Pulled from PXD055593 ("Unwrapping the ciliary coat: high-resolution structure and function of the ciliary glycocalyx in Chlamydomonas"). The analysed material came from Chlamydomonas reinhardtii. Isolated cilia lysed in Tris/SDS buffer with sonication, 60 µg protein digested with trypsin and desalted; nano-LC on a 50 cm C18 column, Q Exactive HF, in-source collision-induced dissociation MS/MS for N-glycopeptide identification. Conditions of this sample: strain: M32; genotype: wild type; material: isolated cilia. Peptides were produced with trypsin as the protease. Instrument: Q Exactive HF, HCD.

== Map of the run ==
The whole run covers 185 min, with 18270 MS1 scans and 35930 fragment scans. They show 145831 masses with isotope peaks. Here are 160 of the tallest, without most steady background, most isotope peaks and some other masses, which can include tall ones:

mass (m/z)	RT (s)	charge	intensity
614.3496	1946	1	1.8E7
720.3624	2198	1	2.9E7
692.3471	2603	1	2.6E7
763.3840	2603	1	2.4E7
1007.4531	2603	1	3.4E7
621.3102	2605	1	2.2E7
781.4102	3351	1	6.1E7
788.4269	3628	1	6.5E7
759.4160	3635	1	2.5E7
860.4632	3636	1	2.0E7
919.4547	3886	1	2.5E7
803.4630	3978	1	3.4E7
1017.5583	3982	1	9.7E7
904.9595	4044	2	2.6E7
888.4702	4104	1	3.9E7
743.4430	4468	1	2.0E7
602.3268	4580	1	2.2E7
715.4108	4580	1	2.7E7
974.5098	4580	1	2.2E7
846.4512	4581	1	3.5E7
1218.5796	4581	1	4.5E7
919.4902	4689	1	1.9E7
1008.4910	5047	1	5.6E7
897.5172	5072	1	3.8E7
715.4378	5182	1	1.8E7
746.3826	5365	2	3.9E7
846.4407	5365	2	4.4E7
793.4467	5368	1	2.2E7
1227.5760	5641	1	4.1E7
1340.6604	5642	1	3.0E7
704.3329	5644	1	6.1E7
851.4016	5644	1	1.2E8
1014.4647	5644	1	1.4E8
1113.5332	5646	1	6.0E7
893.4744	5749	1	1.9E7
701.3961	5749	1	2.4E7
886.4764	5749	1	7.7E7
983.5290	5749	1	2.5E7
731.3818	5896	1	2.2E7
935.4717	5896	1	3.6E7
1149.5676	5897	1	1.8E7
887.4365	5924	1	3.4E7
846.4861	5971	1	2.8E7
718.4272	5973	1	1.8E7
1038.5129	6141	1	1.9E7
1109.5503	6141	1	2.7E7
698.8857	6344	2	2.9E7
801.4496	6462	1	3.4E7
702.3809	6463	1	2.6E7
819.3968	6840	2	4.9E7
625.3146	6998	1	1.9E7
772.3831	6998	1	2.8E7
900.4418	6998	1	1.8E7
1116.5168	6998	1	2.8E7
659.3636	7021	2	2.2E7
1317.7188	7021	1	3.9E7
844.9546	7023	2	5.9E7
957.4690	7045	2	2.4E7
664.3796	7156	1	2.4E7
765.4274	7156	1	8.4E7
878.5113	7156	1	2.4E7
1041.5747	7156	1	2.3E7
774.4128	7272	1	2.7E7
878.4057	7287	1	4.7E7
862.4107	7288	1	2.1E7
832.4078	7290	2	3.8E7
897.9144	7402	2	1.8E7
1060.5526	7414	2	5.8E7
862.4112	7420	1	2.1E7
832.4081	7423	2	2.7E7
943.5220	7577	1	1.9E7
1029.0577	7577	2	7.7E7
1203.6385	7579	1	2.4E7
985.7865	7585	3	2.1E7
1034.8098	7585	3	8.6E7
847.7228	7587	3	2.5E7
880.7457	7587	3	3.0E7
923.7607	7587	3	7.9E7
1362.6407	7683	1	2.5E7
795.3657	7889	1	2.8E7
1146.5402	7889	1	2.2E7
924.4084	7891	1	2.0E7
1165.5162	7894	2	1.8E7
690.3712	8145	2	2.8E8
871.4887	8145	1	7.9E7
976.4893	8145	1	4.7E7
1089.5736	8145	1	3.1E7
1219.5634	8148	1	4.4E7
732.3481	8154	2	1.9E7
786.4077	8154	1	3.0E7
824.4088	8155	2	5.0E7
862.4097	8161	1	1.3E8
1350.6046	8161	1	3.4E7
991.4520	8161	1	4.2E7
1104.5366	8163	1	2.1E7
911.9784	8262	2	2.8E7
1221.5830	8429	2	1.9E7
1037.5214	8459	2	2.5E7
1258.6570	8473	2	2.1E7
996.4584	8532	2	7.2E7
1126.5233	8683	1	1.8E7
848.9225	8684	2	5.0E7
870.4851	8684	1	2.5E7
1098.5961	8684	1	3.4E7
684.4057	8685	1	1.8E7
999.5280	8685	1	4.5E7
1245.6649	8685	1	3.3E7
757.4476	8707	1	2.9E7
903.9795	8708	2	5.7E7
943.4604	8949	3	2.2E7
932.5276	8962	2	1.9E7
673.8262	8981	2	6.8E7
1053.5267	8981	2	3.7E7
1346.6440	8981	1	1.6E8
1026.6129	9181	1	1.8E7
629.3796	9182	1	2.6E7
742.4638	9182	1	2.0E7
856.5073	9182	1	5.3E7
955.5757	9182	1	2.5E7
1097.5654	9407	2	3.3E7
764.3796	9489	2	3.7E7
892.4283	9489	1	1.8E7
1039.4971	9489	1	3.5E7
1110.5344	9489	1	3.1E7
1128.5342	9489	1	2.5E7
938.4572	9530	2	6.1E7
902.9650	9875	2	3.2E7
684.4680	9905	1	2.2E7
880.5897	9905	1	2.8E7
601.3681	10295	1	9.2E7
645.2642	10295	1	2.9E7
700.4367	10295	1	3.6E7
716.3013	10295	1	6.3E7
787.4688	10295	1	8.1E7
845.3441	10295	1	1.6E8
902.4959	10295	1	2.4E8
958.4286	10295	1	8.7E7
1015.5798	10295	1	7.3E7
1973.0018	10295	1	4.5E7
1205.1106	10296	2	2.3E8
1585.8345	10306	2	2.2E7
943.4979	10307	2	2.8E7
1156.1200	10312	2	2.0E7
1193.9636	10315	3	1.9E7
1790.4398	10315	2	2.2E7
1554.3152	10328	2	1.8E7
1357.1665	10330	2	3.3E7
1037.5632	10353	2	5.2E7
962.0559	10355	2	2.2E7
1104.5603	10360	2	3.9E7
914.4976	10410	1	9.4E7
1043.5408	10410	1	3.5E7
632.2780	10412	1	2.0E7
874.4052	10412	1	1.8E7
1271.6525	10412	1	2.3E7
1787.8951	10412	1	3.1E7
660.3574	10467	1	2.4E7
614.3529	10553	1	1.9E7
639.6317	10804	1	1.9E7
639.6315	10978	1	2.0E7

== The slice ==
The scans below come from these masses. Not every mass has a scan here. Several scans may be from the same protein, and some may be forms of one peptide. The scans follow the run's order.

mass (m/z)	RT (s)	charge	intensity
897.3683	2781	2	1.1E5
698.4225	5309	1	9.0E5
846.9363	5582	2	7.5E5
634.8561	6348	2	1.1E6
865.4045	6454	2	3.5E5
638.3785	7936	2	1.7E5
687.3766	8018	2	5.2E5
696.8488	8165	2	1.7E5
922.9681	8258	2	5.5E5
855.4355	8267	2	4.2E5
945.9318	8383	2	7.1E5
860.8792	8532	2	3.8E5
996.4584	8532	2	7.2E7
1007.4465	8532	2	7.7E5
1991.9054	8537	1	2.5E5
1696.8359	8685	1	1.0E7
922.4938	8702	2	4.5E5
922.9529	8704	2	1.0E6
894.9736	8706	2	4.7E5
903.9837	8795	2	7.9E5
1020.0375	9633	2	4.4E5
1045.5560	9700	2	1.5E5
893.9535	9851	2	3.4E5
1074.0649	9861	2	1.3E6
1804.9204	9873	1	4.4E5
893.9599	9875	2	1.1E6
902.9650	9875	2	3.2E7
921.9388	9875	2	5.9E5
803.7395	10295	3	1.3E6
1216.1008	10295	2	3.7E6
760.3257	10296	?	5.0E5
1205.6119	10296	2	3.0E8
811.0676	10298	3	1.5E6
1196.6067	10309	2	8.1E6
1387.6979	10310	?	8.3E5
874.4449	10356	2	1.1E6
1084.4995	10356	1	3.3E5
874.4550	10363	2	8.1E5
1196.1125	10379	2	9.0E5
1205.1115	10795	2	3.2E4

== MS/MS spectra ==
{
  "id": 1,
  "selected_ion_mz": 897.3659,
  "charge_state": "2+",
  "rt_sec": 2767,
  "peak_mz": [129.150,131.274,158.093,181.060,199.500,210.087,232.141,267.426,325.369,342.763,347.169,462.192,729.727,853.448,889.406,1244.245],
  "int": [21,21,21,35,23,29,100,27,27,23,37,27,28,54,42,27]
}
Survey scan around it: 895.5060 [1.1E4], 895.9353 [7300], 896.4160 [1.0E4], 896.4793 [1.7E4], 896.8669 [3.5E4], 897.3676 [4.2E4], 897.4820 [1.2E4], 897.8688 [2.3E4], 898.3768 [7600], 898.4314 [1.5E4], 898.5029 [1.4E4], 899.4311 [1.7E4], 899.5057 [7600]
Assignments: 232.141 y2, 347.169 y3, 462.192 y4, 889.406 y9, 158.093 y1-NH3
Matches:
#1 ESGASGEGGGDALAGDDDGR picked at isotope +1 | 0.60

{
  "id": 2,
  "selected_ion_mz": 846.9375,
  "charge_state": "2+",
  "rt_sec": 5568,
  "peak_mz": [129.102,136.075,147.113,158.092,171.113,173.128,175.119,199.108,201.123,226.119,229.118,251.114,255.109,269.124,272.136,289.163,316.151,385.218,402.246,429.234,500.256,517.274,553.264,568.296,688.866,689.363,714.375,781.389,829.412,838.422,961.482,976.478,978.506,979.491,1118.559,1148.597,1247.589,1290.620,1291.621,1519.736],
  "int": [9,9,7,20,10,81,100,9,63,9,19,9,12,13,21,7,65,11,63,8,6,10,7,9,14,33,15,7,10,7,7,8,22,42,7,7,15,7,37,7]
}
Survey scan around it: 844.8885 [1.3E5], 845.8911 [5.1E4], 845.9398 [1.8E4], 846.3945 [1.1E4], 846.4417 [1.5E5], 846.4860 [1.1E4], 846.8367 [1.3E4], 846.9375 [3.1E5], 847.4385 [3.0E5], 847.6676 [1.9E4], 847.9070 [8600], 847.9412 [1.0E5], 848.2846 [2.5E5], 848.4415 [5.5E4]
Assignments: 175.119 y1, 289.163 y2, 402.246 y3, 517.274 y4, 781.389 y6, 979.491 y8, 568.296 y9 2+, 689.363 y11 2+, 201.123 b2, 316.151 b3, 429.234 b4, 714.375 b6, 1291.621 b11, 158.092 y1-NH3, 272.136 y2-NH3, 385.218 y3-NH3, 961.482 y8-H2O, 1118.559 y9-NH3, 1247.589 y10-NH3, 173.128 a2, 838.422 precursor-NH3 2+, 171.113 int. PT-CO, 199.108 int. PT, 229.118 int. LD, 136.075 Imm-Y
Matches:
#1 SLDIERPTYTN(+0.98)LNR | 0.99

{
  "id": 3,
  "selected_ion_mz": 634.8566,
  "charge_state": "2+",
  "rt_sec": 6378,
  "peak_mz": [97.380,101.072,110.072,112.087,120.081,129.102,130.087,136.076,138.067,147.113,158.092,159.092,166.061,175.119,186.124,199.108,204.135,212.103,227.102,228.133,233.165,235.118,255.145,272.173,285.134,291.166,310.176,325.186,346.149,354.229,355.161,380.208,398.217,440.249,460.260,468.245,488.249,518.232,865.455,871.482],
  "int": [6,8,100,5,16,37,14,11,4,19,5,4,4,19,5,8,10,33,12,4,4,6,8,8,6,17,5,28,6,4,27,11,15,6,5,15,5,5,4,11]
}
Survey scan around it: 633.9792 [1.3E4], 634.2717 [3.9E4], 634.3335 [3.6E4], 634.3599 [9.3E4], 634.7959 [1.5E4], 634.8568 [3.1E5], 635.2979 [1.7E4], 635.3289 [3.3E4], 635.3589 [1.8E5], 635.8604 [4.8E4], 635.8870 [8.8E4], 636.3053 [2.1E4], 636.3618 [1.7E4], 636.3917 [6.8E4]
Assignments: 147.113 y1, 204.135 y2, 291.166 y3, 871.482 y8, 398.217 b3, 865.455 b7, 129.102 y1-H2O, 130.087 y1-NH3, 186.124 y2-H2O, 380.208 b3-H2O, 233.165 a2, 199.108 int. PE-CO, 227.102 int. PE, 235.118 int. HP, 285.134 int. FH, 355.161 int. PEQ, 468.245 int. PEQL, 101.072 Imm-Q, 110.072 Imm-H, 120.081 Imm-F
Matches:
#1 LFHPEQLISGK | 0.99

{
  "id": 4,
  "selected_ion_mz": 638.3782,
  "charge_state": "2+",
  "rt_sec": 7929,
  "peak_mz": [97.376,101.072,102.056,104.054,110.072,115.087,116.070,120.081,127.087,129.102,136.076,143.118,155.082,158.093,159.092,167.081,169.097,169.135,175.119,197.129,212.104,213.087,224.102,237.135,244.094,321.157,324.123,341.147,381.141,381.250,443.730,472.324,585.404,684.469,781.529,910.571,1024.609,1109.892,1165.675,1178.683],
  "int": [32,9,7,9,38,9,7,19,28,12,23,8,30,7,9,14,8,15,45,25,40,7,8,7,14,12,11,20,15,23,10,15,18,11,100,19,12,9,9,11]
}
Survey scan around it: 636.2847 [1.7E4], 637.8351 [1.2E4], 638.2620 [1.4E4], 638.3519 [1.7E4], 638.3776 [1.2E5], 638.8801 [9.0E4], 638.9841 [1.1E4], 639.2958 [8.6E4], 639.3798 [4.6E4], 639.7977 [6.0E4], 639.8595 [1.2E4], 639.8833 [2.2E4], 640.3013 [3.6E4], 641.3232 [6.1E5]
Assignments: 175.119 y1, 472.324 y4, 585.404 y5, 684.469 y6, 781.529 y7, 910.571 y8, 1024.609 y9, 1178.683 y11, 155.082 b2, 158.093 y1-NH3, 127.087 a2, 169.135 int. PV-CO, 197.129 int. PV, 212.104 int. PN, 244.094 int. NE, 341.147 int. PNE, 381.250 int. PVIA, 102.056 Imm-E
Matches:
#1 PGPNEPVIAILR | 0.99

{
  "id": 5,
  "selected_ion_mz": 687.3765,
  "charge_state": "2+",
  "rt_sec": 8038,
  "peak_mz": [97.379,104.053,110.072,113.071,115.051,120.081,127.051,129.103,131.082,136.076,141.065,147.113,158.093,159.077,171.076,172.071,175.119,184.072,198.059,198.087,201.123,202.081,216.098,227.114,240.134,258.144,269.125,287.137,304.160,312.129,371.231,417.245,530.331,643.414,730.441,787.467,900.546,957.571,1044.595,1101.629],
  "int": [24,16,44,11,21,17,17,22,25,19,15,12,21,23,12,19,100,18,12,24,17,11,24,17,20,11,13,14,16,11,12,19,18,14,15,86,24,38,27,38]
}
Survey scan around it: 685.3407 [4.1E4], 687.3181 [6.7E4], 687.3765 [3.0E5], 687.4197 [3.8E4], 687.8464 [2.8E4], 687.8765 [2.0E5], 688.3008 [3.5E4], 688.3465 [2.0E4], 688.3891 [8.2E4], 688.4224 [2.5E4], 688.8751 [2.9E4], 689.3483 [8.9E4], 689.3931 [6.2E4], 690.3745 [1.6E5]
Assignments: 175.119 y1, 304.160 y2, 417.245 y3, 530.331 y4, 643.414 y5, 730.441 y6, 787.467 y7, 900.546 y8, 957.571 y9, 1044.595 y10, 1101.629 y11, 115.051 b2, 172.071 b3, 158.093 y1-NH3, 287.137 y2-NH3, 312.129 b5-H2O, 131.082 int. GT-CO, 141.065 int. GT-H2O, 159.077 int. GT, 184.072 int. GSG-H2O, 198.087 int. GGT-H2O, 201.123 int. SL, 202.081 int. GSG, 216.098 int. GGT, 240.134 int. SGL-H2O, 258.144 int. SGL, 371.231 int. LGSL
Matches:
#1 GGGTGSGLGSLLLER | 0.99

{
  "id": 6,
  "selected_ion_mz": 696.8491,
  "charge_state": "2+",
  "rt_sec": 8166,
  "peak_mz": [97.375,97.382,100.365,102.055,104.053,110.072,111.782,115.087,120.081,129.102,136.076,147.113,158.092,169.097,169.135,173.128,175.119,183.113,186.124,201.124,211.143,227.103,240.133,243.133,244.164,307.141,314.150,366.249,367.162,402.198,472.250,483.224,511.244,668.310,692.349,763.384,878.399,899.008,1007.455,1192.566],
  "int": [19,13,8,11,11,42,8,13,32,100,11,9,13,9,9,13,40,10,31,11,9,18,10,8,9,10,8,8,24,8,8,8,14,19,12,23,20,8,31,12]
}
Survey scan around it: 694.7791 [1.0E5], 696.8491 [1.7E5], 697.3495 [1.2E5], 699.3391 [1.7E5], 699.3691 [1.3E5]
Assignments: 175.119 y1, 692.349 y6, 763.384 y7, 1007.455 y9, 1192.566 y11, 201.124 b2, 158.092 y1-NH3, 183.113 b2-H2O, 240.133 b3-H2O, 307.141 b6-NH3 2+, 173.128 a2, 402.198 int. SGKE, 102.055 Imm-E, 120.081 Imm-F
Matches:
#1 ISGKEDAANNFAR | 0.99

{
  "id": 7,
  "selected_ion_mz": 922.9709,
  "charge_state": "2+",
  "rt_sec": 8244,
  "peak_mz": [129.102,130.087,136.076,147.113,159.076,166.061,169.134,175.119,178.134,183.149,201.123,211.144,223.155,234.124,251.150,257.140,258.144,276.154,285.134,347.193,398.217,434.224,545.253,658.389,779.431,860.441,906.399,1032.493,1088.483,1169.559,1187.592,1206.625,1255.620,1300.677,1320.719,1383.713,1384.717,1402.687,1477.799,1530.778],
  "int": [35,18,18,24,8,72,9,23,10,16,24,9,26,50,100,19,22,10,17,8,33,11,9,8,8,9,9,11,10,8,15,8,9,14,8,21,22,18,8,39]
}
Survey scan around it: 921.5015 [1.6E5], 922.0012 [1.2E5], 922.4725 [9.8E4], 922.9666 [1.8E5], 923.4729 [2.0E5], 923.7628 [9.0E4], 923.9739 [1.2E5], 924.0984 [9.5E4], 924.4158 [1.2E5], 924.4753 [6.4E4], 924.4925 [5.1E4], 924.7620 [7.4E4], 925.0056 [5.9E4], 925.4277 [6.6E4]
Assignments: nothing assigned
Matches: unidentified

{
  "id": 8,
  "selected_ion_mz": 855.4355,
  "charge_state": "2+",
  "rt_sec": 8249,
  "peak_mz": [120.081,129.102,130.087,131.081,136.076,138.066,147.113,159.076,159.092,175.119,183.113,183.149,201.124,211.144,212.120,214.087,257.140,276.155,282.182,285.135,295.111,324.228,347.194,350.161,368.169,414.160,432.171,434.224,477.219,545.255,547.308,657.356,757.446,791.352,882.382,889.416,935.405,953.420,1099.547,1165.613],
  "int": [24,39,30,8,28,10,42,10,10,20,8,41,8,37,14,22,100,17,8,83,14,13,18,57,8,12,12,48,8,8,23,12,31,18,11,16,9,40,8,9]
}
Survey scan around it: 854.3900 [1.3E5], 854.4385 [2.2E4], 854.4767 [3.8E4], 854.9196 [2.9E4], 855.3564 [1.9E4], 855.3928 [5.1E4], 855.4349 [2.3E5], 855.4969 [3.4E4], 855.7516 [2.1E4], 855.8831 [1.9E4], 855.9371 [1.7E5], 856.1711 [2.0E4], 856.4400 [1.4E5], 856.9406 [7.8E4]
Assignments: 147.113 y1, 276.155 y2, 347.194 y3, 434.224 y4, 547.308 y5, 757.446 y7, 1165.613 y11, 285.135 b2, 432.171 b3, 545.255 b4, 882.382 b7, 953.420 b8, 129.102 y1-H2O, 130.087 y1-NH3, 368.169 b3-CH4SO, 414.160 b3-H2O, 889.416 b8-CH4SO, 935.405 b8-H2O, 257.140 a2, 131.081 int. SA-CO, 159.076 int. SA, 183.113 int. LS-H2O, 183.149 int. PI-CO, 201.124 int. LS, 211.144 int. PI, 282.182 int. API, 295.111 int. FM(+15.99), 324.228 int. PII, 120.081 Imm-F, 136.076 Imm-Y
Matches:
#1 HFM(+15.99)LSSYAPIISAEK | 0.99

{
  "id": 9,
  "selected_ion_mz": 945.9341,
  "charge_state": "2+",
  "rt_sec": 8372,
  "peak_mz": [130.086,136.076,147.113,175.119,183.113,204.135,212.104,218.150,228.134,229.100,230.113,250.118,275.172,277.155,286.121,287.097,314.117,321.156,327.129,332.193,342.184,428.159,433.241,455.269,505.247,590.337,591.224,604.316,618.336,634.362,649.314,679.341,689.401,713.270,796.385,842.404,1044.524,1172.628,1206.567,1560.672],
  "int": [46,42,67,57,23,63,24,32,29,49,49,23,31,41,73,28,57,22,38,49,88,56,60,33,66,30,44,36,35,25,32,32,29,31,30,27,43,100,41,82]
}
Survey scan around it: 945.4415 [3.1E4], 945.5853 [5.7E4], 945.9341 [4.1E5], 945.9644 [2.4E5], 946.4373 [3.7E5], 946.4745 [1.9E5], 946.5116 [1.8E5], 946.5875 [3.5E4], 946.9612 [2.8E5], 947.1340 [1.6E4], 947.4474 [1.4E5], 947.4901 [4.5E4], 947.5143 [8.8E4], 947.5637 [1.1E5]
Assignments: 147.113 y1, 204.135 y2, 275.172 y3, 332.193 y4, 433.241 y5, 649.314 y7, 796.385 y8, 228.134 b3, 130.086 y1-NH3, 212.104 int. TGA-H2O, 230.113 int. TGA, 287.097 int. GGGD
Matches:
#1 IGGGDDAFNTFFSETGAGK | 0.90

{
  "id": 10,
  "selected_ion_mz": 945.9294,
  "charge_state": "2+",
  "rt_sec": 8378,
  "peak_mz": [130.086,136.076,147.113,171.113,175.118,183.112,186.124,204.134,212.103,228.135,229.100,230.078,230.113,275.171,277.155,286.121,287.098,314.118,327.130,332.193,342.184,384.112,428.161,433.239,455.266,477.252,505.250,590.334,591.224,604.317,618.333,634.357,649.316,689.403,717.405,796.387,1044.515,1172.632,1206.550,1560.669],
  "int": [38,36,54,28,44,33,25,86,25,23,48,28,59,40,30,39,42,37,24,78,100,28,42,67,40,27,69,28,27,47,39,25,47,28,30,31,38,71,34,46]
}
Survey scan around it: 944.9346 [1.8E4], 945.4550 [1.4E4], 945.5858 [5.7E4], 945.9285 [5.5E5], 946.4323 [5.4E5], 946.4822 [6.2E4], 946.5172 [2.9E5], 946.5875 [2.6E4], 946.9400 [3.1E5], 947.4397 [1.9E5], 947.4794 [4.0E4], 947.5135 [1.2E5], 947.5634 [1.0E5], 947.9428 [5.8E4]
Same precursor as scan 9 and at about the same time. Shared peaks include scan 9's b3, y1, y2, y3, y4, y5, y7 and y8.
Assignments: 147.113 y1, 204.134 y2, 275.171 y3, 332.193 y4, 433.239 y5, 649.316 y7, 796.387 y8, 171.113 b2, 228.135 b3, 130.086 y1-NH3, 186.124 y2-H2O, 212.103 int. TGA-H2O, 230.078 int. GGD, 230.113 int. TGA, 287.098 int. GGGD
Matches:
#1 IGGGDDAFNTFFSETGAGK | 0.99

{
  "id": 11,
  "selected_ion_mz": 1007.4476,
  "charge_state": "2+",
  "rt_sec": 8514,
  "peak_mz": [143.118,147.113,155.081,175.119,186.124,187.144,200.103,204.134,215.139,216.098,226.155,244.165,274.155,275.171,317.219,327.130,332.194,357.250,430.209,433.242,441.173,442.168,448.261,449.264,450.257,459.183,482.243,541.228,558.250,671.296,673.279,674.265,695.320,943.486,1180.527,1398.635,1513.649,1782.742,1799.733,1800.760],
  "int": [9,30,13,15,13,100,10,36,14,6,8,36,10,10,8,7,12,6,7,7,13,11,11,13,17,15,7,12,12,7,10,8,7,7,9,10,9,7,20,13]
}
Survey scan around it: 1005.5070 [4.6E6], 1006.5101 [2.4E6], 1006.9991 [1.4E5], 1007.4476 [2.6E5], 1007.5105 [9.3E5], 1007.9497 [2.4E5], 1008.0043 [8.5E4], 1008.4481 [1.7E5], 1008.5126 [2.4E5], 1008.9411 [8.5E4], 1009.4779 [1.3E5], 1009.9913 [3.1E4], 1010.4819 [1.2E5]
Against scan 9, the neutral mass is about 123.03 Da heavier. Recurring here: scan 9's y1, y2, y3, y4 and y5.
Assignments: 147.113 y1, 204.134 y2, 275.171 y3, 332.194 y4, 433.242 y5, 671.296 y7, 1180.527 y11, 1398.635 y13, 1513.649 y14, 1799.733 y18, 215.139 b2, 186.124 y2-H2O, 1782.742 y18-NH3, 187.144 a2, 244.165 a3, 216.098 int. NT
Matches:
#1 TIGGGDDAFNTFFSETGAGK plus a sodium ion in place of a proton (+21.982 Da), site not determined | 0.90

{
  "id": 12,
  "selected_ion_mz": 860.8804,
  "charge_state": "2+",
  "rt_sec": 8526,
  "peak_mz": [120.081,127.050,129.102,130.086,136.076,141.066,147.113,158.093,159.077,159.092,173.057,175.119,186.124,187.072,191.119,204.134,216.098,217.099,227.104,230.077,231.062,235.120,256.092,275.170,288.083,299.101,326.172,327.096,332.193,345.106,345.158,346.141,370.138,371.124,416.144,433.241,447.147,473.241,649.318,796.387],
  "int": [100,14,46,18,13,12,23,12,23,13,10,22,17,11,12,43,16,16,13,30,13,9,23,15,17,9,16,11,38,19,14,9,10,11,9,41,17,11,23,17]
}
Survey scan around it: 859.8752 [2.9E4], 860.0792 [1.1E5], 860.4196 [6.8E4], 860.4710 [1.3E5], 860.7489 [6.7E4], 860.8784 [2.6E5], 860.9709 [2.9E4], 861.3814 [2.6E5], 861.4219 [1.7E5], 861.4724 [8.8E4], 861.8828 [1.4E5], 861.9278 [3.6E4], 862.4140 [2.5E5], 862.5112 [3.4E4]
Relative to scan 10, this peptide measures about 170.10 Da lighter. Recurring here: that scan's y1, y2, y3, y4, y5, y7 and y8.
Assignments: 147.113 y1, 204.134 y2, 275.170 y3, 332.193 y4, 433.241 y5, 649.318 y7, 796.387 y8, 230.077 b3, 345.106 b4, 416.144 b5, 129.102 y1-H2O, 130.086 y1-NH3, 186.124 y2-H2O, 327.096 b4-H2O, 141.066 int. TG-H2O, 159.077 int. TG, 173.057 int. GD, 187.072 int. DA, 216.098 int. NT, 231.062 int. DD, 288.083 int. GDD, 120.081 Imm-F
Matches:
#1 GGDDAFNTFFSETGAGK | 0.99

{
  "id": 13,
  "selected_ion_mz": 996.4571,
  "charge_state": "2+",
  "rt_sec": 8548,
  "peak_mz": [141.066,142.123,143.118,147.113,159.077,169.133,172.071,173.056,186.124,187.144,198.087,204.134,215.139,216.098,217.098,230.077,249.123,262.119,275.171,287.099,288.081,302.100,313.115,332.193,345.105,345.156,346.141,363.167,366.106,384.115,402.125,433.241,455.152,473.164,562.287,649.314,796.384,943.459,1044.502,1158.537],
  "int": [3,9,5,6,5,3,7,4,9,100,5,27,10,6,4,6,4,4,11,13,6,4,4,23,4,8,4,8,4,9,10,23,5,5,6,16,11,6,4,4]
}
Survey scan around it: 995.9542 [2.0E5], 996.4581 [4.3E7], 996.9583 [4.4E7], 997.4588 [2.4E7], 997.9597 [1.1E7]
Relative to scan 11, this peptide measures about 21.98 Da lighter. The peaks in common include that scan's b2, y1, y2, y3, y4 and y5. Moved by the same mass: scan 11's y7 to 649.314, y11 to 1158.537.
Assignments: 147.113 y1, 204.134 y2, 275.171 y3, 332.193 y4, 433.241 y5, 562.287 y6, 649.314 y7, 796.384 y8, 943.459 y9, 1044.502 y10, 1158.537 y11, 215.139 b2, 186.124 y2-H2O, 187.144 a2, 141.066 int. TG-H2O, 159.077 int. TG, 172.071 int. GGG, 173.056 int. GD, 198.087 int. NT-H2O, 216.098 int. NT, 230.077 int. GGD, 249.123 int. TF, 262.119 int. FN, 287.099 int. GGGD, 288.081 int. GDD, 302.100 int. DDA, 345.105 int. GGDD, 345.156 int. FNT-H2O, 363.167 int. FNT
Matches:
#1 TIGGGDDAFNTFFSETGAGK | 0.99

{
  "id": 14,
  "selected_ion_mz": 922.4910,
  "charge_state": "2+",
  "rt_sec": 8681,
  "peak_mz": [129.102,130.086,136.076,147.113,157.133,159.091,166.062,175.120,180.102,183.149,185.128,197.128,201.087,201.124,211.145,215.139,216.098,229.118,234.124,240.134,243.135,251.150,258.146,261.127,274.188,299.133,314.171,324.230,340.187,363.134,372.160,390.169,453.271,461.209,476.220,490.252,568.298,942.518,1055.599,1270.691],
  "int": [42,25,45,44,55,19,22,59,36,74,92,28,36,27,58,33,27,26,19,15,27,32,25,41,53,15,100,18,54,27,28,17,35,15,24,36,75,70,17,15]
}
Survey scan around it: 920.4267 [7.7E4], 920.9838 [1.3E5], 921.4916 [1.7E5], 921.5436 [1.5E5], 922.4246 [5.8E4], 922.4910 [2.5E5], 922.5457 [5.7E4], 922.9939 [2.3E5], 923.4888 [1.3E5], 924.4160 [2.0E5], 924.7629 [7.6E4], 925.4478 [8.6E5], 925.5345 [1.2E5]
Assignments: 147.113 y1, 490.252 y4, 942.518 y8, 1055.599 y9, 1270.691 y11, 185.128 b2, 314.171 b3, 129.102 y1-H2O, 130.086 y1-NH3, 258.146 y2-H2O, 157.133 a2, 324.230 int. LPL, 340.187 int. PLE, 363.134 int. M(+15.99)SQ, 372.160 int. ELM(+15.99)-H2O, 390.169 int. ELM(+15.99), 453.271 int. LPLE, 461.209 int. AELM(+15.99), 476.220 int. LM(+15.99)SQ, 568.298 int. PLELD
Matches:
#1 IAELM(+15.99)SQLPLELDVEK | 0.90

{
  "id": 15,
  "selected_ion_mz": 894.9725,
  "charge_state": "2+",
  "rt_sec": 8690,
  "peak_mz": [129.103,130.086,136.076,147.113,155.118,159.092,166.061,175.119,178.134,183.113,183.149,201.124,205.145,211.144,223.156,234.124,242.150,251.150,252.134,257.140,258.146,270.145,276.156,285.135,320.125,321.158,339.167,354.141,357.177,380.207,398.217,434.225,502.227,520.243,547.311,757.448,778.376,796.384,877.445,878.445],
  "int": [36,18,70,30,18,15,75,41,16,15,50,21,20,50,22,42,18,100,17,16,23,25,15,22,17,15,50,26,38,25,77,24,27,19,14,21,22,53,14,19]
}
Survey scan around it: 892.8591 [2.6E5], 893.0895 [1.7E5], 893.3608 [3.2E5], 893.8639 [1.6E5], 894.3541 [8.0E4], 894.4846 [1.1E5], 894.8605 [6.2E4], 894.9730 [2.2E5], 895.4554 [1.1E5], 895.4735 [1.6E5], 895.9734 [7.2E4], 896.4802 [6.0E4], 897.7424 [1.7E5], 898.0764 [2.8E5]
Assignments: 147.113 y1, 276.156 y2, 434.225 y4, 547.311 y5, 757.448 y7, 251.150 b2, 398.217 b3, 129.103 y1-H2O, 130.086 y1-NH3, 258.146 y2-H2O, 380.207 b3-H2O, 223.156 a2, 252.134 int. LS(-18.01)S-H2O, 270.145 int. LS(-18.01)S, 320.125 int. S(-18.01)SY, 136.076 Imm-Y
Matches:
#1 IHFMLS(-18.01)SYAPIISAEK | 0.20
#2 IHFMLSS(-18.01)YAPIISAEK | 0.15
The peaks do not settle the modification site.

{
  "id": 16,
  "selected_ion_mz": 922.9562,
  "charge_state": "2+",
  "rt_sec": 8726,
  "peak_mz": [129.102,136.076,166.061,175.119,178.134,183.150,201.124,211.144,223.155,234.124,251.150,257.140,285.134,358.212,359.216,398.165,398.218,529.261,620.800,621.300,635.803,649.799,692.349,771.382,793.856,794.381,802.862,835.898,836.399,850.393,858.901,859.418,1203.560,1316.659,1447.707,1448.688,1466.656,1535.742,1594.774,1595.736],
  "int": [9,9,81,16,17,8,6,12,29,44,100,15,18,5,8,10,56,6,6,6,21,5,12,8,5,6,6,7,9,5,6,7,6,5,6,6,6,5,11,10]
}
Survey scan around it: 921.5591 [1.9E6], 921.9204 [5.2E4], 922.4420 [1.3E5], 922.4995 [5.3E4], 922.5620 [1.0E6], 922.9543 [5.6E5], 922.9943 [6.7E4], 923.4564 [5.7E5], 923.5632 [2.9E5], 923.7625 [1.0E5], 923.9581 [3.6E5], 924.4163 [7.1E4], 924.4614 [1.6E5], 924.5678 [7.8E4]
Assignments: 1203.560 y11, 1316.659 y12, 1447.707 y13, 1594.774 y14, 251.150 b2, 398.218 b3, 529.261 b4, 129.102 y1-H2O, 223.155 a2, 136.076 Imm-Y
Matches:
#1 IHFMLSSYAPIISAEK with a calcium ion in place of two protons (+37.947 Da) (unlocalised) | 0.40

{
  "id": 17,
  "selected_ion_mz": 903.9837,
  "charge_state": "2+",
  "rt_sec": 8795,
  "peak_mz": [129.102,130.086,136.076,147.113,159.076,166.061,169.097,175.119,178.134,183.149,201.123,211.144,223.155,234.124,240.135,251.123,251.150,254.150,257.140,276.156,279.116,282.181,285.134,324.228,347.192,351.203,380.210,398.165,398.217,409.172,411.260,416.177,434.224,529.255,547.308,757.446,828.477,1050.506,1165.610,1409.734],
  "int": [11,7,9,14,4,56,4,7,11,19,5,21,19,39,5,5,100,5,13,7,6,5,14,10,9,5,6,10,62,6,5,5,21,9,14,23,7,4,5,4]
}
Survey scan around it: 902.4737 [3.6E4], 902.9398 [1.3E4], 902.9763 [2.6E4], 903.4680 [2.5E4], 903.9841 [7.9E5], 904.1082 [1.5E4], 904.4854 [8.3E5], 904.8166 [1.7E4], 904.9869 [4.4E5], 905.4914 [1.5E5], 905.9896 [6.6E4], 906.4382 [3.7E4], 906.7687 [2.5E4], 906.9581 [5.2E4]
Against scan 8, this peptide measures about 97.10 Da heavier. Shared peaks include that scan's y1, y2, y3, y4, y5, y7 and y11. Shifted by that mass: that scan's b3 to 529.255 (b4 here), b8 to 1050.506 (b9 here).
Assignments: 147.113 y1, 276.156 y2, 347.192 y3, 434.224 y4, 547.308 y5, 757.446 y7, 828.477 y8, 1165.610 y11, 1409.734 y13, 251.150 b2, 398.217 b3, 529.255 b4, 1050.506 b9, 129.102 y1-H2O, 130.086 y1-NH3, 380.210 b3-H2O, 223.155 a2, 159.076 int. SA, 169.097 int. AP, 183.149 int. PI-CO, 201.123 int. LS, 211.144 int. PI, 251.123 int. FM-CO, 257.140 int. HF-CO, 279.116 int. FM, 282.181 int. API, 285.134 int. HF, 324.228 int. PII, 409.172 int. SSYA, 411.260 int. PIIS, 416.177 int. HFM, 136.076 Imm-Y
Matches:
#1 IHFMLSSYAPIISAEK | 0.99

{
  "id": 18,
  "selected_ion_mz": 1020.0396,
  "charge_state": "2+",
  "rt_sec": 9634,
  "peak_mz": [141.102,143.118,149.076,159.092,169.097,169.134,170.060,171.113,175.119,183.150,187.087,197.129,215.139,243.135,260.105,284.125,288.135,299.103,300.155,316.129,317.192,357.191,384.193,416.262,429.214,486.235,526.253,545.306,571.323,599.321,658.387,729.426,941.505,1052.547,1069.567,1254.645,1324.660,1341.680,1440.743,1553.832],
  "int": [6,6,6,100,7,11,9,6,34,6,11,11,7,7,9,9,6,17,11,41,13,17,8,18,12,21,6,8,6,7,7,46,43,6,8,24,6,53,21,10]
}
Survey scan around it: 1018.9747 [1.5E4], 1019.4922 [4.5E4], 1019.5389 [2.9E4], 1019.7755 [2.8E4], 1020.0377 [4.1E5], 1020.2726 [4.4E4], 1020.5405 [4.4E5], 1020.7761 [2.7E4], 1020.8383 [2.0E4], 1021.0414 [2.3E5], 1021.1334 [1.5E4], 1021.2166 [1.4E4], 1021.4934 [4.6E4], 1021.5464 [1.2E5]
Assignments: 175.119 y1, 317.192 y3, 416.262 y4, 545.306 y5, 658.387 y6, 729.426 y7, 941.505 y9, 1069.567 y10, 1254.645 y12, 1341.680 y13, 1440.743 y14, 1553.832 y15, 171.113 b2, 357.191 b3, 486.235 b4, 599.321 b5, 1052.547 y10-NH3, 1324.660 y13-NH3, 143.118 a2, 571.323 a5, 215.139 int. EL-CO, 243.135 int. EL, 284.125 int. PDA, 288.135 int. WE-CO, 300.155 int. DAL, 316.129 int. WE, 429.214 int. LWE, 526.253 int. PDALE, 159.092 Imm-W
Matches:
#1 GLWELVSGQQPDALEVAAR | 0.99

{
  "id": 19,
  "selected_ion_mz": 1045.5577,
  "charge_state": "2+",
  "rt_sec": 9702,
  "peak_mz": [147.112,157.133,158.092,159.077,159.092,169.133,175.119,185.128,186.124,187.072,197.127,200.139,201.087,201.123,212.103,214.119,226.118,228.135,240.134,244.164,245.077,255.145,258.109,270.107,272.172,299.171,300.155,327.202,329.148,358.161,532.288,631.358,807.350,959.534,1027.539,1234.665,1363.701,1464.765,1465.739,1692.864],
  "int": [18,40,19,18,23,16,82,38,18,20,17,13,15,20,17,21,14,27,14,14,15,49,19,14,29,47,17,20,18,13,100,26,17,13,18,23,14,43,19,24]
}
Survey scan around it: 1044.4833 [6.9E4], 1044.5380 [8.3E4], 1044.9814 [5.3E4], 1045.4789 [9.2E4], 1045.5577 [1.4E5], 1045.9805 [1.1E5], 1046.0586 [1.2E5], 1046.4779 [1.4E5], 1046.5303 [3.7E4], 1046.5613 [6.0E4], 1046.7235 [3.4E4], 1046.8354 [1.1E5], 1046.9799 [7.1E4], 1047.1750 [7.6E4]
Assignments: 175.119 y1, 272.172 y2, 532.288 y4, 631.358 y5, 959.534 y8, 1234.665 y10, 1363.701 y11, 1692.864 y14, 185.128 b2, 299.171 b3, 158.092 y1-NH3, 255.145 y2-NH3, 157.133 a2, 169.133 int. VP-CO, 186.124 int. NV-CO, 197.127 int. VP, 200.139 int. LN-CO, 214.119 int. NV, 228.135 int. LN, 327.202 int. LNV, 329.148 int. NVD
Matches:
#1 ALNVDITEFQTNLVPYPR | 0.99

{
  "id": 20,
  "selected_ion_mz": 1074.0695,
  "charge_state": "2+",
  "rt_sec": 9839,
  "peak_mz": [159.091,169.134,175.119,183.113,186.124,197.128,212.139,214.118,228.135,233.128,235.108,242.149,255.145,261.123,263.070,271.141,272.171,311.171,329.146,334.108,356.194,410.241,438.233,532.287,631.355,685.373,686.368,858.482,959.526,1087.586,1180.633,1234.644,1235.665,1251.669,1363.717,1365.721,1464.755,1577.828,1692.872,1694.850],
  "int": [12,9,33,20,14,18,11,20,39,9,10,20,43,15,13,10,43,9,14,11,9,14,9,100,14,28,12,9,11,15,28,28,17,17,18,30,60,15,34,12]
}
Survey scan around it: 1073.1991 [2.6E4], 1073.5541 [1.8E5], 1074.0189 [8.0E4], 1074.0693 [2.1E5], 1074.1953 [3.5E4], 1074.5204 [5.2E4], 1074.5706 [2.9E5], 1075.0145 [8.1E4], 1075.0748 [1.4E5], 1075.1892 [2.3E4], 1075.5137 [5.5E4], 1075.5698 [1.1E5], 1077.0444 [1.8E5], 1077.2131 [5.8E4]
Relative to scan 19, this peptide measures about 57.02 Da heavier. The peaks in common include scan 19's y1, y2, y4, y5 and y8. Moved by the same mass: scan 19's b2 to 242.149 (b3 here), b3 to 356.194 (b4 here).
Assignments: 175.119 y1, 272.171 y2, 532.287 y4, 631.355 y5, 858.482 y7, 959.526 y8, 1087.586 y9, 1464.755 y12, 1577.828 y13, 242.149 b3, 356.194 b4, 255.145 y2-NH3, 438.233 b5-NH3, 169.134 int. VP-CO, 186.124 int. NV-CO, 197.128 int. VP, 214.118 int. NV, 228.135 int. LN, 233.128 int. PY-CO, 261.123 int. PY, 329.146 int. NVD
Matches:
#1 GALNVDITEFQTNLVPYPR | 0.99

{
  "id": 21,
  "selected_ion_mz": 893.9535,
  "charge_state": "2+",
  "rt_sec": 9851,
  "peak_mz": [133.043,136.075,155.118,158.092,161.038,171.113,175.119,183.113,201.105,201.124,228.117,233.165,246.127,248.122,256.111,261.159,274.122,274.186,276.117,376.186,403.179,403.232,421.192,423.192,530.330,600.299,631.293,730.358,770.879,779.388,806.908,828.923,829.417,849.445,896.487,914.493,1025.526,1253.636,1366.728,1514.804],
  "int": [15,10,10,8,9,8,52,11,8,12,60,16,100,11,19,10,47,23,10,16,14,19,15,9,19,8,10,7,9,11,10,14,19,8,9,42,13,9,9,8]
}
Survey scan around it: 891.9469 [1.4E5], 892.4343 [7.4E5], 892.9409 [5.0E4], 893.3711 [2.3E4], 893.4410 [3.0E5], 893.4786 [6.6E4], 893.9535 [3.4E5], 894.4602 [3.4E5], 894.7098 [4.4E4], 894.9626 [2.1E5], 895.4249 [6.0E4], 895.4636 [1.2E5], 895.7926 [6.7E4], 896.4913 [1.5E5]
Assignments: 175.119 y1, 274.186 y2, 403.232 y3, 914.493 y8, 1025.526 y9, 1253.636 y11, 1366.728 y12, 274.122 b2, 421.192 b3, 158.092 y1-NH3, 600.299 y5-NH3, 896.487 y8-H2O, 256.111 b2-H2O, 403.179 b3-H2O, 631.293 b5-H2O, 133.043 a1, 246.127 a2, 183.113 int. TV-H2O, 201.124 int. TV, 233.165 int. IF-CO, 261.159 int. IF, 376.186 int. FLD
Matches:
#1 C(+57.02)IFLDLE(-18.01)PTVVDEVR | 0.65
#2 C(+57.02)IFLD(-18.01)LEPTVVDEVR | 0.25
The peaks do not settle the modification site.

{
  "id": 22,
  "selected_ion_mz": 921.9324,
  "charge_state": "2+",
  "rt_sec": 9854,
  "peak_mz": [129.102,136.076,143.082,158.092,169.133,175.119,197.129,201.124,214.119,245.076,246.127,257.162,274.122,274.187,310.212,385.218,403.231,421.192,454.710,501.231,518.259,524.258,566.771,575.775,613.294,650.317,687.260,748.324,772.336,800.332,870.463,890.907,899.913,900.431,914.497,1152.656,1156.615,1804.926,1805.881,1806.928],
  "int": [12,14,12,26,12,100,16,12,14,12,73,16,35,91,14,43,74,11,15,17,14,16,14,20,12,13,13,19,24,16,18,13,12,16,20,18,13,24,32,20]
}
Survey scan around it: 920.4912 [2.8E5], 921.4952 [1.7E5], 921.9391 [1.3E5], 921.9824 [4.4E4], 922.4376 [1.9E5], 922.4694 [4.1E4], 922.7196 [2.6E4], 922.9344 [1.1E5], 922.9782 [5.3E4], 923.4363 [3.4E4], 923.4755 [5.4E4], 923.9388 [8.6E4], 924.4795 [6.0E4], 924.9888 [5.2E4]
Assignments: 175.119 y1, 274.187 y2, 403.231 y3, 518.259 y4, 914.497 y8, 1156.615 y10, 274.122 b2, 421.192 b3, 800.332 b6, 158.092 y1-NH3, 257.162 y2-NH3, 385.218 y3-H2O, 501.231 y4-NH3, 246.127 a2, 772.336 a6, 201.124 int. TV, 245.076 int. DE
Matches:
#1 C(+57.02)IFLDLEPTVVDEVR + a calcium ion in place of two protons (+37.947 Da) (site open) | 0.90

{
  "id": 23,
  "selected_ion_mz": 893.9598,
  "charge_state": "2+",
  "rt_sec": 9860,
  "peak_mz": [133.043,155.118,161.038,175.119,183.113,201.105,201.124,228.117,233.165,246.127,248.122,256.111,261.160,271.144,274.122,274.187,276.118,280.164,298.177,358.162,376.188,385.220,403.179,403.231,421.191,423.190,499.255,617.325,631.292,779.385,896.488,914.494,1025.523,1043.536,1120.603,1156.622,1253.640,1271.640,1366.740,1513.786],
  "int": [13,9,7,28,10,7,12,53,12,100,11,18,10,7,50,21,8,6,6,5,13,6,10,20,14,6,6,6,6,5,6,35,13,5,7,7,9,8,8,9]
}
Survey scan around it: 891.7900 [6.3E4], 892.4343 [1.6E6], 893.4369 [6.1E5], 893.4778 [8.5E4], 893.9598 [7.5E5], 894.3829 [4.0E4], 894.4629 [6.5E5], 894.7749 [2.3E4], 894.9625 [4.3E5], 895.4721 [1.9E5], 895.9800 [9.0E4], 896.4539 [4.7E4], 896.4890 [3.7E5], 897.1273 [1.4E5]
Against scan 22, this peptide measures about 55.95 Da lighter. Recurring here: that scan's b2, b3, y1, y2, y3, y8 and y10.
Assignments: 175.119 y1, 274.187 y2, 403.231 y3, 617.325 y5, 914.494 y8, 1043.536 y9, 1156.622 y10, 1253.640 y11, 1513.786 y13, 274.122 b2, 421.191 b3, 631.292 b5, 385.220 y3-H2O, 896.488 y8-H2O, 1025.523 y9-H2O, 256.111 b2-H2O, 403.179 b3-H2O, 133.043 a1, 246.127 a2, 183.113 int. TV-H2O, 201.124 int. TV, 233.165 int. IF-CO, 261.160 int. IF, 280.164 int. PTV-H2O, 298.177 int. PTV
Matches:
#1 C(+57.02)IFLD(-18.01)LEPTVVDEVR | 0.85

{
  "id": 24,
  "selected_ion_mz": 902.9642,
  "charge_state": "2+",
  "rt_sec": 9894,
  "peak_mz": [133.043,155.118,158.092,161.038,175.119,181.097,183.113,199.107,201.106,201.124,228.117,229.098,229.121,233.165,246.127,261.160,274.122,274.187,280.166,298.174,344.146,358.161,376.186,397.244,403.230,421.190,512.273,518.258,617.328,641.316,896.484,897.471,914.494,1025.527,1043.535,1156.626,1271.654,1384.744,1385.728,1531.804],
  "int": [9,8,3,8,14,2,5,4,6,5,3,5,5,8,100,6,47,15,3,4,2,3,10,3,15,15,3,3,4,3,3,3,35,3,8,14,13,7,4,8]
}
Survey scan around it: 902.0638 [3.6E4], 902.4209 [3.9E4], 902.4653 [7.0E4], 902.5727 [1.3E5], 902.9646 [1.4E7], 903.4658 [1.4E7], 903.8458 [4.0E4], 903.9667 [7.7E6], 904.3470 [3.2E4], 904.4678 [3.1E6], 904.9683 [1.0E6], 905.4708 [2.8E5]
Against scan 23, this peptide measures about 18.01 Da heavier. Shared peaks include scan 23's b3, y1, y2, y3, y5, y8, y9 and y10. Moved by the same mass: scan 23's y11 to 1271.654, y13 to 1531.804.
Assignments: 175.119 y1, 274.187 y2, 403.230 y3, 518.258 y4, 617.328 y5, 914.494 y8, 1043.535 y9, 1156.626 y10, 1271.654 y11, 1384.744 y12, 1531.804 y13, 274.122 b2, 421.190 b3, 158.092 y1-NH3, 896.484 y8-H2O, 897.471 y8-NH3, 1025.527 y9-H2O, 133.043 a1, 246.127 a2, 181.097 int. PT-H2O, 183.113 int. TV-H2O, 199.107 int. PT, 201.124 int. TV, 229.121 int. LD, 233.165 int. IF-CO, 261.160 int. IF, 280.166 int. PTV-H2O, 298.174 int. PTV, 344.146 int. VDE, 358.161 int. DLE, 376.186 int. FLD, 397.244 int. PTVV, 512.273 int. PTVVD, 641.316 int. PTVVDE
Matches:
#1 C(+57.02)IFLDLEPTVVDEVR | 0.99

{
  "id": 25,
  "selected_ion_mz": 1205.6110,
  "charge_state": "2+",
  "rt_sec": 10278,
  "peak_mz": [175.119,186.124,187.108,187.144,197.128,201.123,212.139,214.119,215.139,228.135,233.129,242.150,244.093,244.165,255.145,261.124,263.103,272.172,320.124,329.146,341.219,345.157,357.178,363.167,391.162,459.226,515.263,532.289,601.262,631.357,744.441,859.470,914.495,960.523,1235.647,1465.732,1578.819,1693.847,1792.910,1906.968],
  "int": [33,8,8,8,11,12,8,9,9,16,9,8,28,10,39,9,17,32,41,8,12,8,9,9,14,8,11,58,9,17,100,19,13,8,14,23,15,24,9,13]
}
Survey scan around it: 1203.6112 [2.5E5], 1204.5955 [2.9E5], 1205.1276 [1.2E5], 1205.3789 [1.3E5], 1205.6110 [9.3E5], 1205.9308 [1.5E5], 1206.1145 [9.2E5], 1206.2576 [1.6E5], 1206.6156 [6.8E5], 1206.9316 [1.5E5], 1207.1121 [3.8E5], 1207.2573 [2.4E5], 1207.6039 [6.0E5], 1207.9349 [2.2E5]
Relative to scan 20, this peptide measures about 263.08 Da heavier. The peaks in common include scan 20's y1, y2, y4 and y5.
Assignments: 175.119 y1, 272.172 y2, 532.289 y4, 631.357 y5, 744.441 y6, 859.470 y7, 960.523 y8, 1235.647 y10, 1465.732 y12, 1578.819 y13, 1693.847 y14, 1792.910 y15, 1906.968 y16, 263.103 b2, 320.124 b3, 391.162 b4, 255.145 y2-NH3, 515.263 y4-NH3, 601.262 b6-NH3, 363.167 a4, 186.124 int. NV-CO, 187.144 int. IT-CO, 197.128 int. VP, 214.119 int. NV, 215.139 int. IT, 228.135 int. LN, 233.129 int. PY-CO, 242.150 int. GAL, 244.093 int. DGA, 261.124 int. PY, 329.146 int. NVD, 357.178 int. DGAL
Matches:
#1 FDGALNVDITEFQTN(+0.98)LVPYPR | 0.99

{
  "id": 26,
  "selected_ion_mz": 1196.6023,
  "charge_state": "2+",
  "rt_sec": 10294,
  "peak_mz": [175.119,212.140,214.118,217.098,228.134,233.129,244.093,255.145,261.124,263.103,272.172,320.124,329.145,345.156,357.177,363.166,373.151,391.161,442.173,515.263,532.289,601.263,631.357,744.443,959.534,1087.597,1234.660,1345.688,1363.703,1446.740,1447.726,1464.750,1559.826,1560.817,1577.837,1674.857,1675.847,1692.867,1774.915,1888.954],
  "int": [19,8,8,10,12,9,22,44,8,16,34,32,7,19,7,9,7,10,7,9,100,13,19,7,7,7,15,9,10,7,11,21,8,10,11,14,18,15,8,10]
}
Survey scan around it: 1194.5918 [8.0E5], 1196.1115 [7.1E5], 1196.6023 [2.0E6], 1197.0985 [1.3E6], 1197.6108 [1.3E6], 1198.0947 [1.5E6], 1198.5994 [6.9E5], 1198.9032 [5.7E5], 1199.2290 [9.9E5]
Relative to scan 25, this peptide measures about 18.02 Da lighter. Shared peaks include scan 25's b2, b3, b4, y1, y2, y4, y5 and y6. Moved by the same mass: scan 25's y16 to 1888.954.
Assignments: 175.119 y1, 272.172 y2, 532.289 y4, 631.357 y5, 744.443 y6, 959.534 y8, 1087.597 y9, 1234.660 y10, 1363.703 y11, 1464.750 y12, 1577.837 y13, 1692.867 y14, 1888.954 y16, 263.103 b2, 320.124 b3, 391.161 b4, 601.263 b6, 255.145 y2-NH3, 515.263 y4-NH3, 1345.688 y11-H2O, 1446.740 y12-H2O, 1447.726 y12-NH3, 1559.826 y13-H2O, 1560.817 y13-NH3, 1674.857 y14-H2O, 1675.847 y14-NH3, 1774.915 y15-NH3, 373.151 b4-H2O, 363.166 a4, 228.134 int. NL, 233.129 int. PY-CO, 244.093 int. DGA, 261.124 int. PY, 357.177 int. DGAL
Matches:
#1 FDGALN(-17.03)VDITEFQTNLVPYPR | 0.65

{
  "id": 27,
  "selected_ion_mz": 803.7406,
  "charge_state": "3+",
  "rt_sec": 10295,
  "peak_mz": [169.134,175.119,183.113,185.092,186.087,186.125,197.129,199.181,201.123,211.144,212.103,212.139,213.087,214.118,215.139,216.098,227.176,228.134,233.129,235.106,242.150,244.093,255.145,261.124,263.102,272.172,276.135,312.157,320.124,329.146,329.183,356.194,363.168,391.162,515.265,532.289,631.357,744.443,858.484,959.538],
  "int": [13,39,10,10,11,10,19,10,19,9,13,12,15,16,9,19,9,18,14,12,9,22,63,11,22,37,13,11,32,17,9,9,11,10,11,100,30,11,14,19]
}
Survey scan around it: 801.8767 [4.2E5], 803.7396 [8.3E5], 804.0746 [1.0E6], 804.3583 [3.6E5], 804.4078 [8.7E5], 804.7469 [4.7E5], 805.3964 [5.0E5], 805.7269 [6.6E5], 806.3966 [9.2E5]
Compared with scan 25, this peptide measures about 1.01 Da lighter. Shared peaks include scan 25's b2, b3, b4, y1, y2, y4, y5 and y6.
Assignments: 175.119 y1, 272.172 y2, 532.289 y4, 631.357 y5, 744.443 y6, 858.484 y7, 959.538 y8, 263.102 b2, 320.124 b3, 391.162 b4, 255.145 y2-NH3, 515.265 y4-NH3, 235.106 a2, 363.168 a4, 169.134 int. VP-CO, 186.125 int. NV-CO, 197.129 int. VP, 214.118 int. NV, 215.139 int. IT, 216.098 int. TN, 228.134 int. LN, 233.129 int. PY-CO, 242.150 int. GAL, 244.093 int. DGA, 261.124 int. PY, 276.135 int. FQ, 329.146 int. NVD, 329.183 int. TNL, 356.194 int. GALN
Matches:
#1 FDGALNVDITEFQTNLVPYPR | 0.99

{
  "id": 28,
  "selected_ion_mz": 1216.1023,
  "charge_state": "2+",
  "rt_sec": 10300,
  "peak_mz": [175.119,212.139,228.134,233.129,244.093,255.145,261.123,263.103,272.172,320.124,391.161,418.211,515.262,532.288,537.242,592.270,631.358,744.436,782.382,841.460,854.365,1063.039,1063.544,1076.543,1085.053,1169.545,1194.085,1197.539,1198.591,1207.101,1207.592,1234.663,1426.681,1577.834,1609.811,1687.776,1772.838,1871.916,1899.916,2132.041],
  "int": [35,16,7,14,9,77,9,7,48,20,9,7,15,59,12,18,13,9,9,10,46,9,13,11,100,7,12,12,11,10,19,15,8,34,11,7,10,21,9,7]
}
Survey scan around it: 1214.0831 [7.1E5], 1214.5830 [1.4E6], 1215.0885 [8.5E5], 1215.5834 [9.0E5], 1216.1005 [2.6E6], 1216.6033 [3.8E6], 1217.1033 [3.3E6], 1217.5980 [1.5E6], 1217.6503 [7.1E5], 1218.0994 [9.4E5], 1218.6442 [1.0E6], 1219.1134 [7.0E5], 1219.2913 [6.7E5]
Against scan 27, the neutral mass is about 21.99 Da heavier. The peaks in common include scan 27's b2, b3, b4, y1, y2, y4, y5 and y6.
Assignments: 175.119 y1, 272.172 y2, 532.288 y4, 631.358 y5, 744.436 y6, 1234.663 y10, 1577.834 y13, 1085.053 y19 2+, 263.103 b2, 320.124 b3, 391.161 b4, 854.365 b8, 1197.539 b11, 1899.916 b17, 255.145 y2-NH3, 418.211 y3-NH3, 515.262 y4-NH3, 841.460 y7-NH3, 1076.543 y19-NH3 2+, 1169.545 a11, 1871.916 a17, 1207.101 precursor-H2O 2+, 1207.592 precursor-NH3 2+, 228.134 int. LN, 233.129 int. PY-CO, 244.093 int. DGA, 261.123 int. PY
Matches:
#1 FDGALNVDITEFQTNLVPYPR and a sodium ion in place of a proton (+21.982 Da), position not fixed by the fragments | 0.90

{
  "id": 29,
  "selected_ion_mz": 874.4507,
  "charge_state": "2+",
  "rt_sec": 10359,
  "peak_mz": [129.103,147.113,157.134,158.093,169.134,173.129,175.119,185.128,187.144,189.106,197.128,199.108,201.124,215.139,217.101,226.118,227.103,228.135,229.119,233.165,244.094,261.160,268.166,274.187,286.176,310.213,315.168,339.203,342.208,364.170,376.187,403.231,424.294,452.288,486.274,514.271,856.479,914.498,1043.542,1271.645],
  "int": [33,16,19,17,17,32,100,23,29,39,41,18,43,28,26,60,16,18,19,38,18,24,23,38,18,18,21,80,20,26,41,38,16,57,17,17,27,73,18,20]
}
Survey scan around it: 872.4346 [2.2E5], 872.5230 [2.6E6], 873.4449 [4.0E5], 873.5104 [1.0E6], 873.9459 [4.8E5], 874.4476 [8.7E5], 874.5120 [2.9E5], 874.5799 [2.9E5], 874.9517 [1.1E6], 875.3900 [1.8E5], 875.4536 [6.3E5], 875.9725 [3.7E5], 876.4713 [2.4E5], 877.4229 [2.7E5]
Compared with scan 24, the neutral mass is about 57.03 Da lighter. Shared peaks include scan 24's y1, y2, y3, y8, y9 and y11. Shifted by that mass: that scan's b2 to 217.101, b3 to 364.170.
Assignments: 175.119 y1, 274.187 y2, 403.231 y3, 914.498 y8, 1043.542 y9, 1271.645 y11, 217.101 b2, 364.170 b3, 158.093 y1-NH3, 189.106 a2, 376.187 int. FLD
Matches:
#1 CIFLDLEPTVVDEVR | 0.99

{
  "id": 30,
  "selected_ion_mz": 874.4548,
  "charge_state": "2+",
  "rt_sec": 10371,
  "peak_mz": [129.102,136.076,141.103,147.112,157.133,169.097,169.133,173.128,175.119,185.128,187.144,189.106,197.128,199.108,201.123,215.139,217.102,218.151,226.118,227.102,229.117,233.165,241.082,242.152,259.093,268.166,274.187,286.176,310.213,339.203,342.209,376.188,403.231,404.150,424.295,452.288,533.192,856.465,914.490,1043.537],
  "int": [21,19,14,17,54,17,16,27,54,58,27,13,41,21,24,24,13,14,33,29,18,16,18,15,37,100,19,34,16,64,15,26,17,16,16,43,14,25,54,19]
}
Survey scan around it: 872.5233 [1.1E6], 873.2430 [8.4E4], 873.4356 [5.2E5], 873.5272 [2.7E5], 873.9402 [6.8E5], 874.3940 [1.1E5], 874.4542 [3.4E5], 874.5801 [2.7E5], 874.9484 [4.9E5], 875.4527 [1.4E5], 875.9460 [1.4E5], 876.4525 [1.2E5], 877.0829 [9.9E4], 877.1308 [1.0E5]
The same precursor as scan 29 and at about the same time. Recurring here: scan 29's b2, y1, y2, y3, y8 and y9.
Assignments: 175.119 y1, 274.187 y2, 403.231 y3, 914.490 y8, 1043.537 y9, 217.102 b2, 189.106 a2
Matches:
#1 CIFLDLEPTVVDEVR | 0.80

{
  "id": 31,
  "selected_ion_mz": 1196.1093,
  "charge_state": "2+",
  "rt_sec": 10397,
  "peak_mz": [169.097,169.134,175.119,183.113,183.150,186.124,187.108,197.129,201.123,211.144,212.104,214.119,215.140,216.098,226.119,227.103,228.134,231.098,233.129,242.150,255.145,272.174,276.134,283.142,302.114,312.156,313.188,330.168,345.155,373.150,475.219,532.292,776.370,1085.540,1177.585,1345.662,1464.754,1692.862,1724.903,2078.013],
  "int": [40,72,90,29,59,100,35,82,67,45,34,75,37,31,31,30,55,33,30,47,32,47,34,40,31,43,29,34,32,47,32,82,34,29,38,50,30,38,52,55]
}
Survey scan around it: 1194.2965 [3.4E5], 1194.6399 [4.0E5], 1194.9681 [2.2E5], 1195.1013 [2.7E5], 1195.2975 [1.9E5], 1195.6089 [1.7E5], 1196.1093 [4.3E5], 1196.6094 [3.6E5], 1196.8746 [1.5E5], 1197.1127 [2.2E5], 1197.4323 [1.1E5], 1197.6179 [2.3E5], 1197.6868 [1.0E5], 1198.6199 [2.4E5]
Assignments: 175.119 y1, 272.174 y2, 532.292 y4, 1464.754 y12, 1692.862 y14, 302.114 b3, 373.150 b4, 255.145 y2-NH3, 345.155 a4, 242.150 int. GAL, 312.156 int. DIT-H2O, 330.168 int. DIT
Matches:
#1 FD(-18.01)GALNVDITEFQTNLVPYPR | 0.40

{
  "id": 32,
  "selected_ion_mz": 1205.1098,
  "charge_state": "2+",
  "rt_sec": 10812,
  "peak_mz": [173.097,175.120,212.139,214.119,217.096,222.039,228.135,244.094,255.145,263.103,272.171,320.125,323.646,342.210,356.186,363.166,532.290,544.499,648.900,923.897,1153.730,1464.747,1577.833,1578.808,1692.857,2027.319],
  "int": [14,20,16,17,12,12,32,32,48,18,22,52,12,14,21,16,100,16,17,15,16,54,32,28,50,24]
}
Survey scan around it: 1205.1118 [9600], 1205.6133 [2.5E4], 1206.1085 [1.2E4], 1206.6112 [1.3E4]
Same neutral mass as scan 27, at another charge, but 9 min later. Shared peaks include that scan's b2, b3, y1, y2 and y4.
Assignments: 175.120 y1, 272.171 y2, 532.290 y4, 1464.747 y12, 1577.833 y13, 1692.857 y14, 263.103 b2, 320.125 b3, 255.145 y2-NH3, 214.119 int. NV, 228.135 int. LN, 244.094 int. DGA
Matches:
#1 FDGALNVDITEFQTNLVPYPR | 0.90

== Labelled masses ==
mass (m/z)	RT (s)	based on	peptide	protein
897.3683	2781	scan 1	ESGASGEGGGDALAGDDDGR picked at isotope +1 (uncertain)	TmcB/TmcC TPR repeats domain-containing protein (A0A2K3E4X8), if the peptide is right
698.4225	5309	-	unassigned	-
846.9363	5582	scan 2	SLDIERPTYTN(+0.98)LNR	TUBA1 (or a close relative)
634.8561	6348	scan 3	LFHPEQLISGK	TUBA1 (or a close relative)
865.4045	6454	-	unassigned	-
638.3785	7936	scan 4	PGPNEPVIAILR	TmcB/TmcC TPR repeats domain-containing protein (A0A2K3E4X8)
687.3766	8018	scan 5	GGGTGSGLGSLLLER	TUBA1 (or a close relative)
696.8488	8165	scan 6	ISGKEDAANNFAR	TUBA1 (or a close relative)
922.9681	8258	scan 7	unassigned	-
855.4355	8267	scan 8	HFM(+15.99)LSSYAPIISAEK	TUBA1 (or a close relative)
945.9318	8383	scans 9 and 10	IGGGDDAFNTFFSETGAGK	TUBA1 (or a close relative)
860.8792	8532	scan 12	GGDDAFNTFFSETGAGK	TUBA1 (or a close relative)
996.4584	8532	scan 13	TIGGGDDAFNTFFSETGAGK	TUBA1 (or a close relative)
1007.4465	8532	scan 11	TIGGGDDAFNTFFSETGAGK and a sodium ion in place of a proton (+21.982 Da), position not fixed by the fragments	TUBA1 (or a close relative)
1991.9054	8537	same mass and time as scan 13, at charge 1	TIGGGDDAFNTFFSETGAGK	TUBA1 (or a close relative)
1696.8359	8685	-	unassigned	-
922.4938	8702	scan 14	IAELM(+15.99)SQLPLELDVEK	TmcB/TmcC TPR repeats domain-containing protein (A0A2K3E4X8)
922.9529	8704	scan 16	IHFMLSSYAPIISAEK plus a calcium ion in place of two protons (+37.947 Da), site not determined (only a guess)	TUBA1 (or a close relative), if the peptide is right
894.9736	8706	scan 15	IHFMLS(-18.01)SYAPIISAEK (only a guess)	TUBA1 (or a close relative), if the peptide is right
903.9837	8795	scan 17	IHFMLSSYAPIISAEK	TUBA1 (or a close relative)
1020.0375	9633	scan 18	GLWELVSGQQPDALEVAAR	TmcB/TmcC TPR repeats domain-containing protein (A0A2K3E4X8)
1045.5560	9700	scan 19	ALNVDITEFQTNLVPYPR	TUBA1 (or a close relative)
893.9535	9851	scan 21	C(+57.02)IFLDLE(-18.01)PTVVDEVR (site uncertain)	TUBA1 (or a close relative)
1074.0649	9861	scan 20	GALNVDITEFQTNLVPYPR	TUBA1 (or a close relative)
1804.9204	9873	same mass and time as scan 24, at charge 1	C(+57.02)IFLDLEPTVVDEVR	TUBA1 (or a close relative)
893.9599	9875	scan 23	C(+57.02)IFLD(-18.01)LEPTVVDEVR	TUBA1 (or a close relative)
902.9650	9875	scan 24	C(+57.02)IFLDLEPTVVDEVR	TUBA1 (or a close relative)
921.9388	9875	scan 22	C(+57.02)IFLDLEPTVVDEVR plus a calcium ion in place of two protons (+37.947 Da), site not determined	TUBA1 (or a close relative)
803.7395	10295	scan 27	FDGALNVDITEFQTNLVPYPR	TUBA1 (or a close relative)
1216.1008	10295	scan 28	FDGALNVDITEFQTNLVPYPR plus a sodium ion in place of a proton (+21.982 Da), site not determined	TUBA1 (or a close relative)
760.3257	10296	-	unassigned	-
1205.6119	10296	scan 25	FDGALNVDITEFQTN(+0.98)LVPYPR	TUBA1 (or a close relative)
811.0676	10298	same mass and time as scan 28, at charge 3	FDGALNVDITEFQTNLVPYPR plus a sodium ion in place of a proton (+21.982 Da), site not determined	TUBA1 (or a close relative)
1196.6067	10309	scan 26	FDGALN(-17.03)VDITEFQTNLVPYPR (uncertain)	TUBA1 (or a close relative), if the peptide is right
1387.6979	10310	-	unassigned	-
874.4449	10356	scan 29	CIFLDLEPTVVDEVR	TUBA1 (or a close relative)
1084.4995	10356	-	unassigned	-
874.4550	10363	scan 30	CIFLDLEPTVVDEVR (uncertain)	TUBA1 (or a close relative), if the peptide is right
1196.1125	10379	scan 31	FD(-18.01)GALNVDITEFQTNLVPYPR (only a guess)	TUBA1 (or a close relative), if the peptide is right
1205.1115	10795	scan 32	FDGALNVDITEFQTNLVPYPR	TUBA1 (or a close relative)

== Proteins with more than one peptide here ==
- Scans 2, 3, 5, 6, 8, 9, 10, 11, 12, 13, 17, 19, 20, 21, 22, 23, 24, 25, 27, 28, 29 and 32: 13 peptides of Tubulin alpha-1 chain (TUBA1, P09204). These scans cover residues 41-60, 65-79, 86-105, 142-156, 216-229 and 244-280 of its 451 residues. Each could also come from a close relative. Scans 15, 16, 26, 30 and 31 may belong here too.
- Scans 4, 14 and 18: 3 peptides of TmcB/TmcC TPR repeats domain-containing protein (CHLRE_01g004124v5, A0A2K3E4X8). These scans cover residues 1091-1109, 1294-1305 and 2402-2417 of its 2507 residues. Scan 1 may belong here too.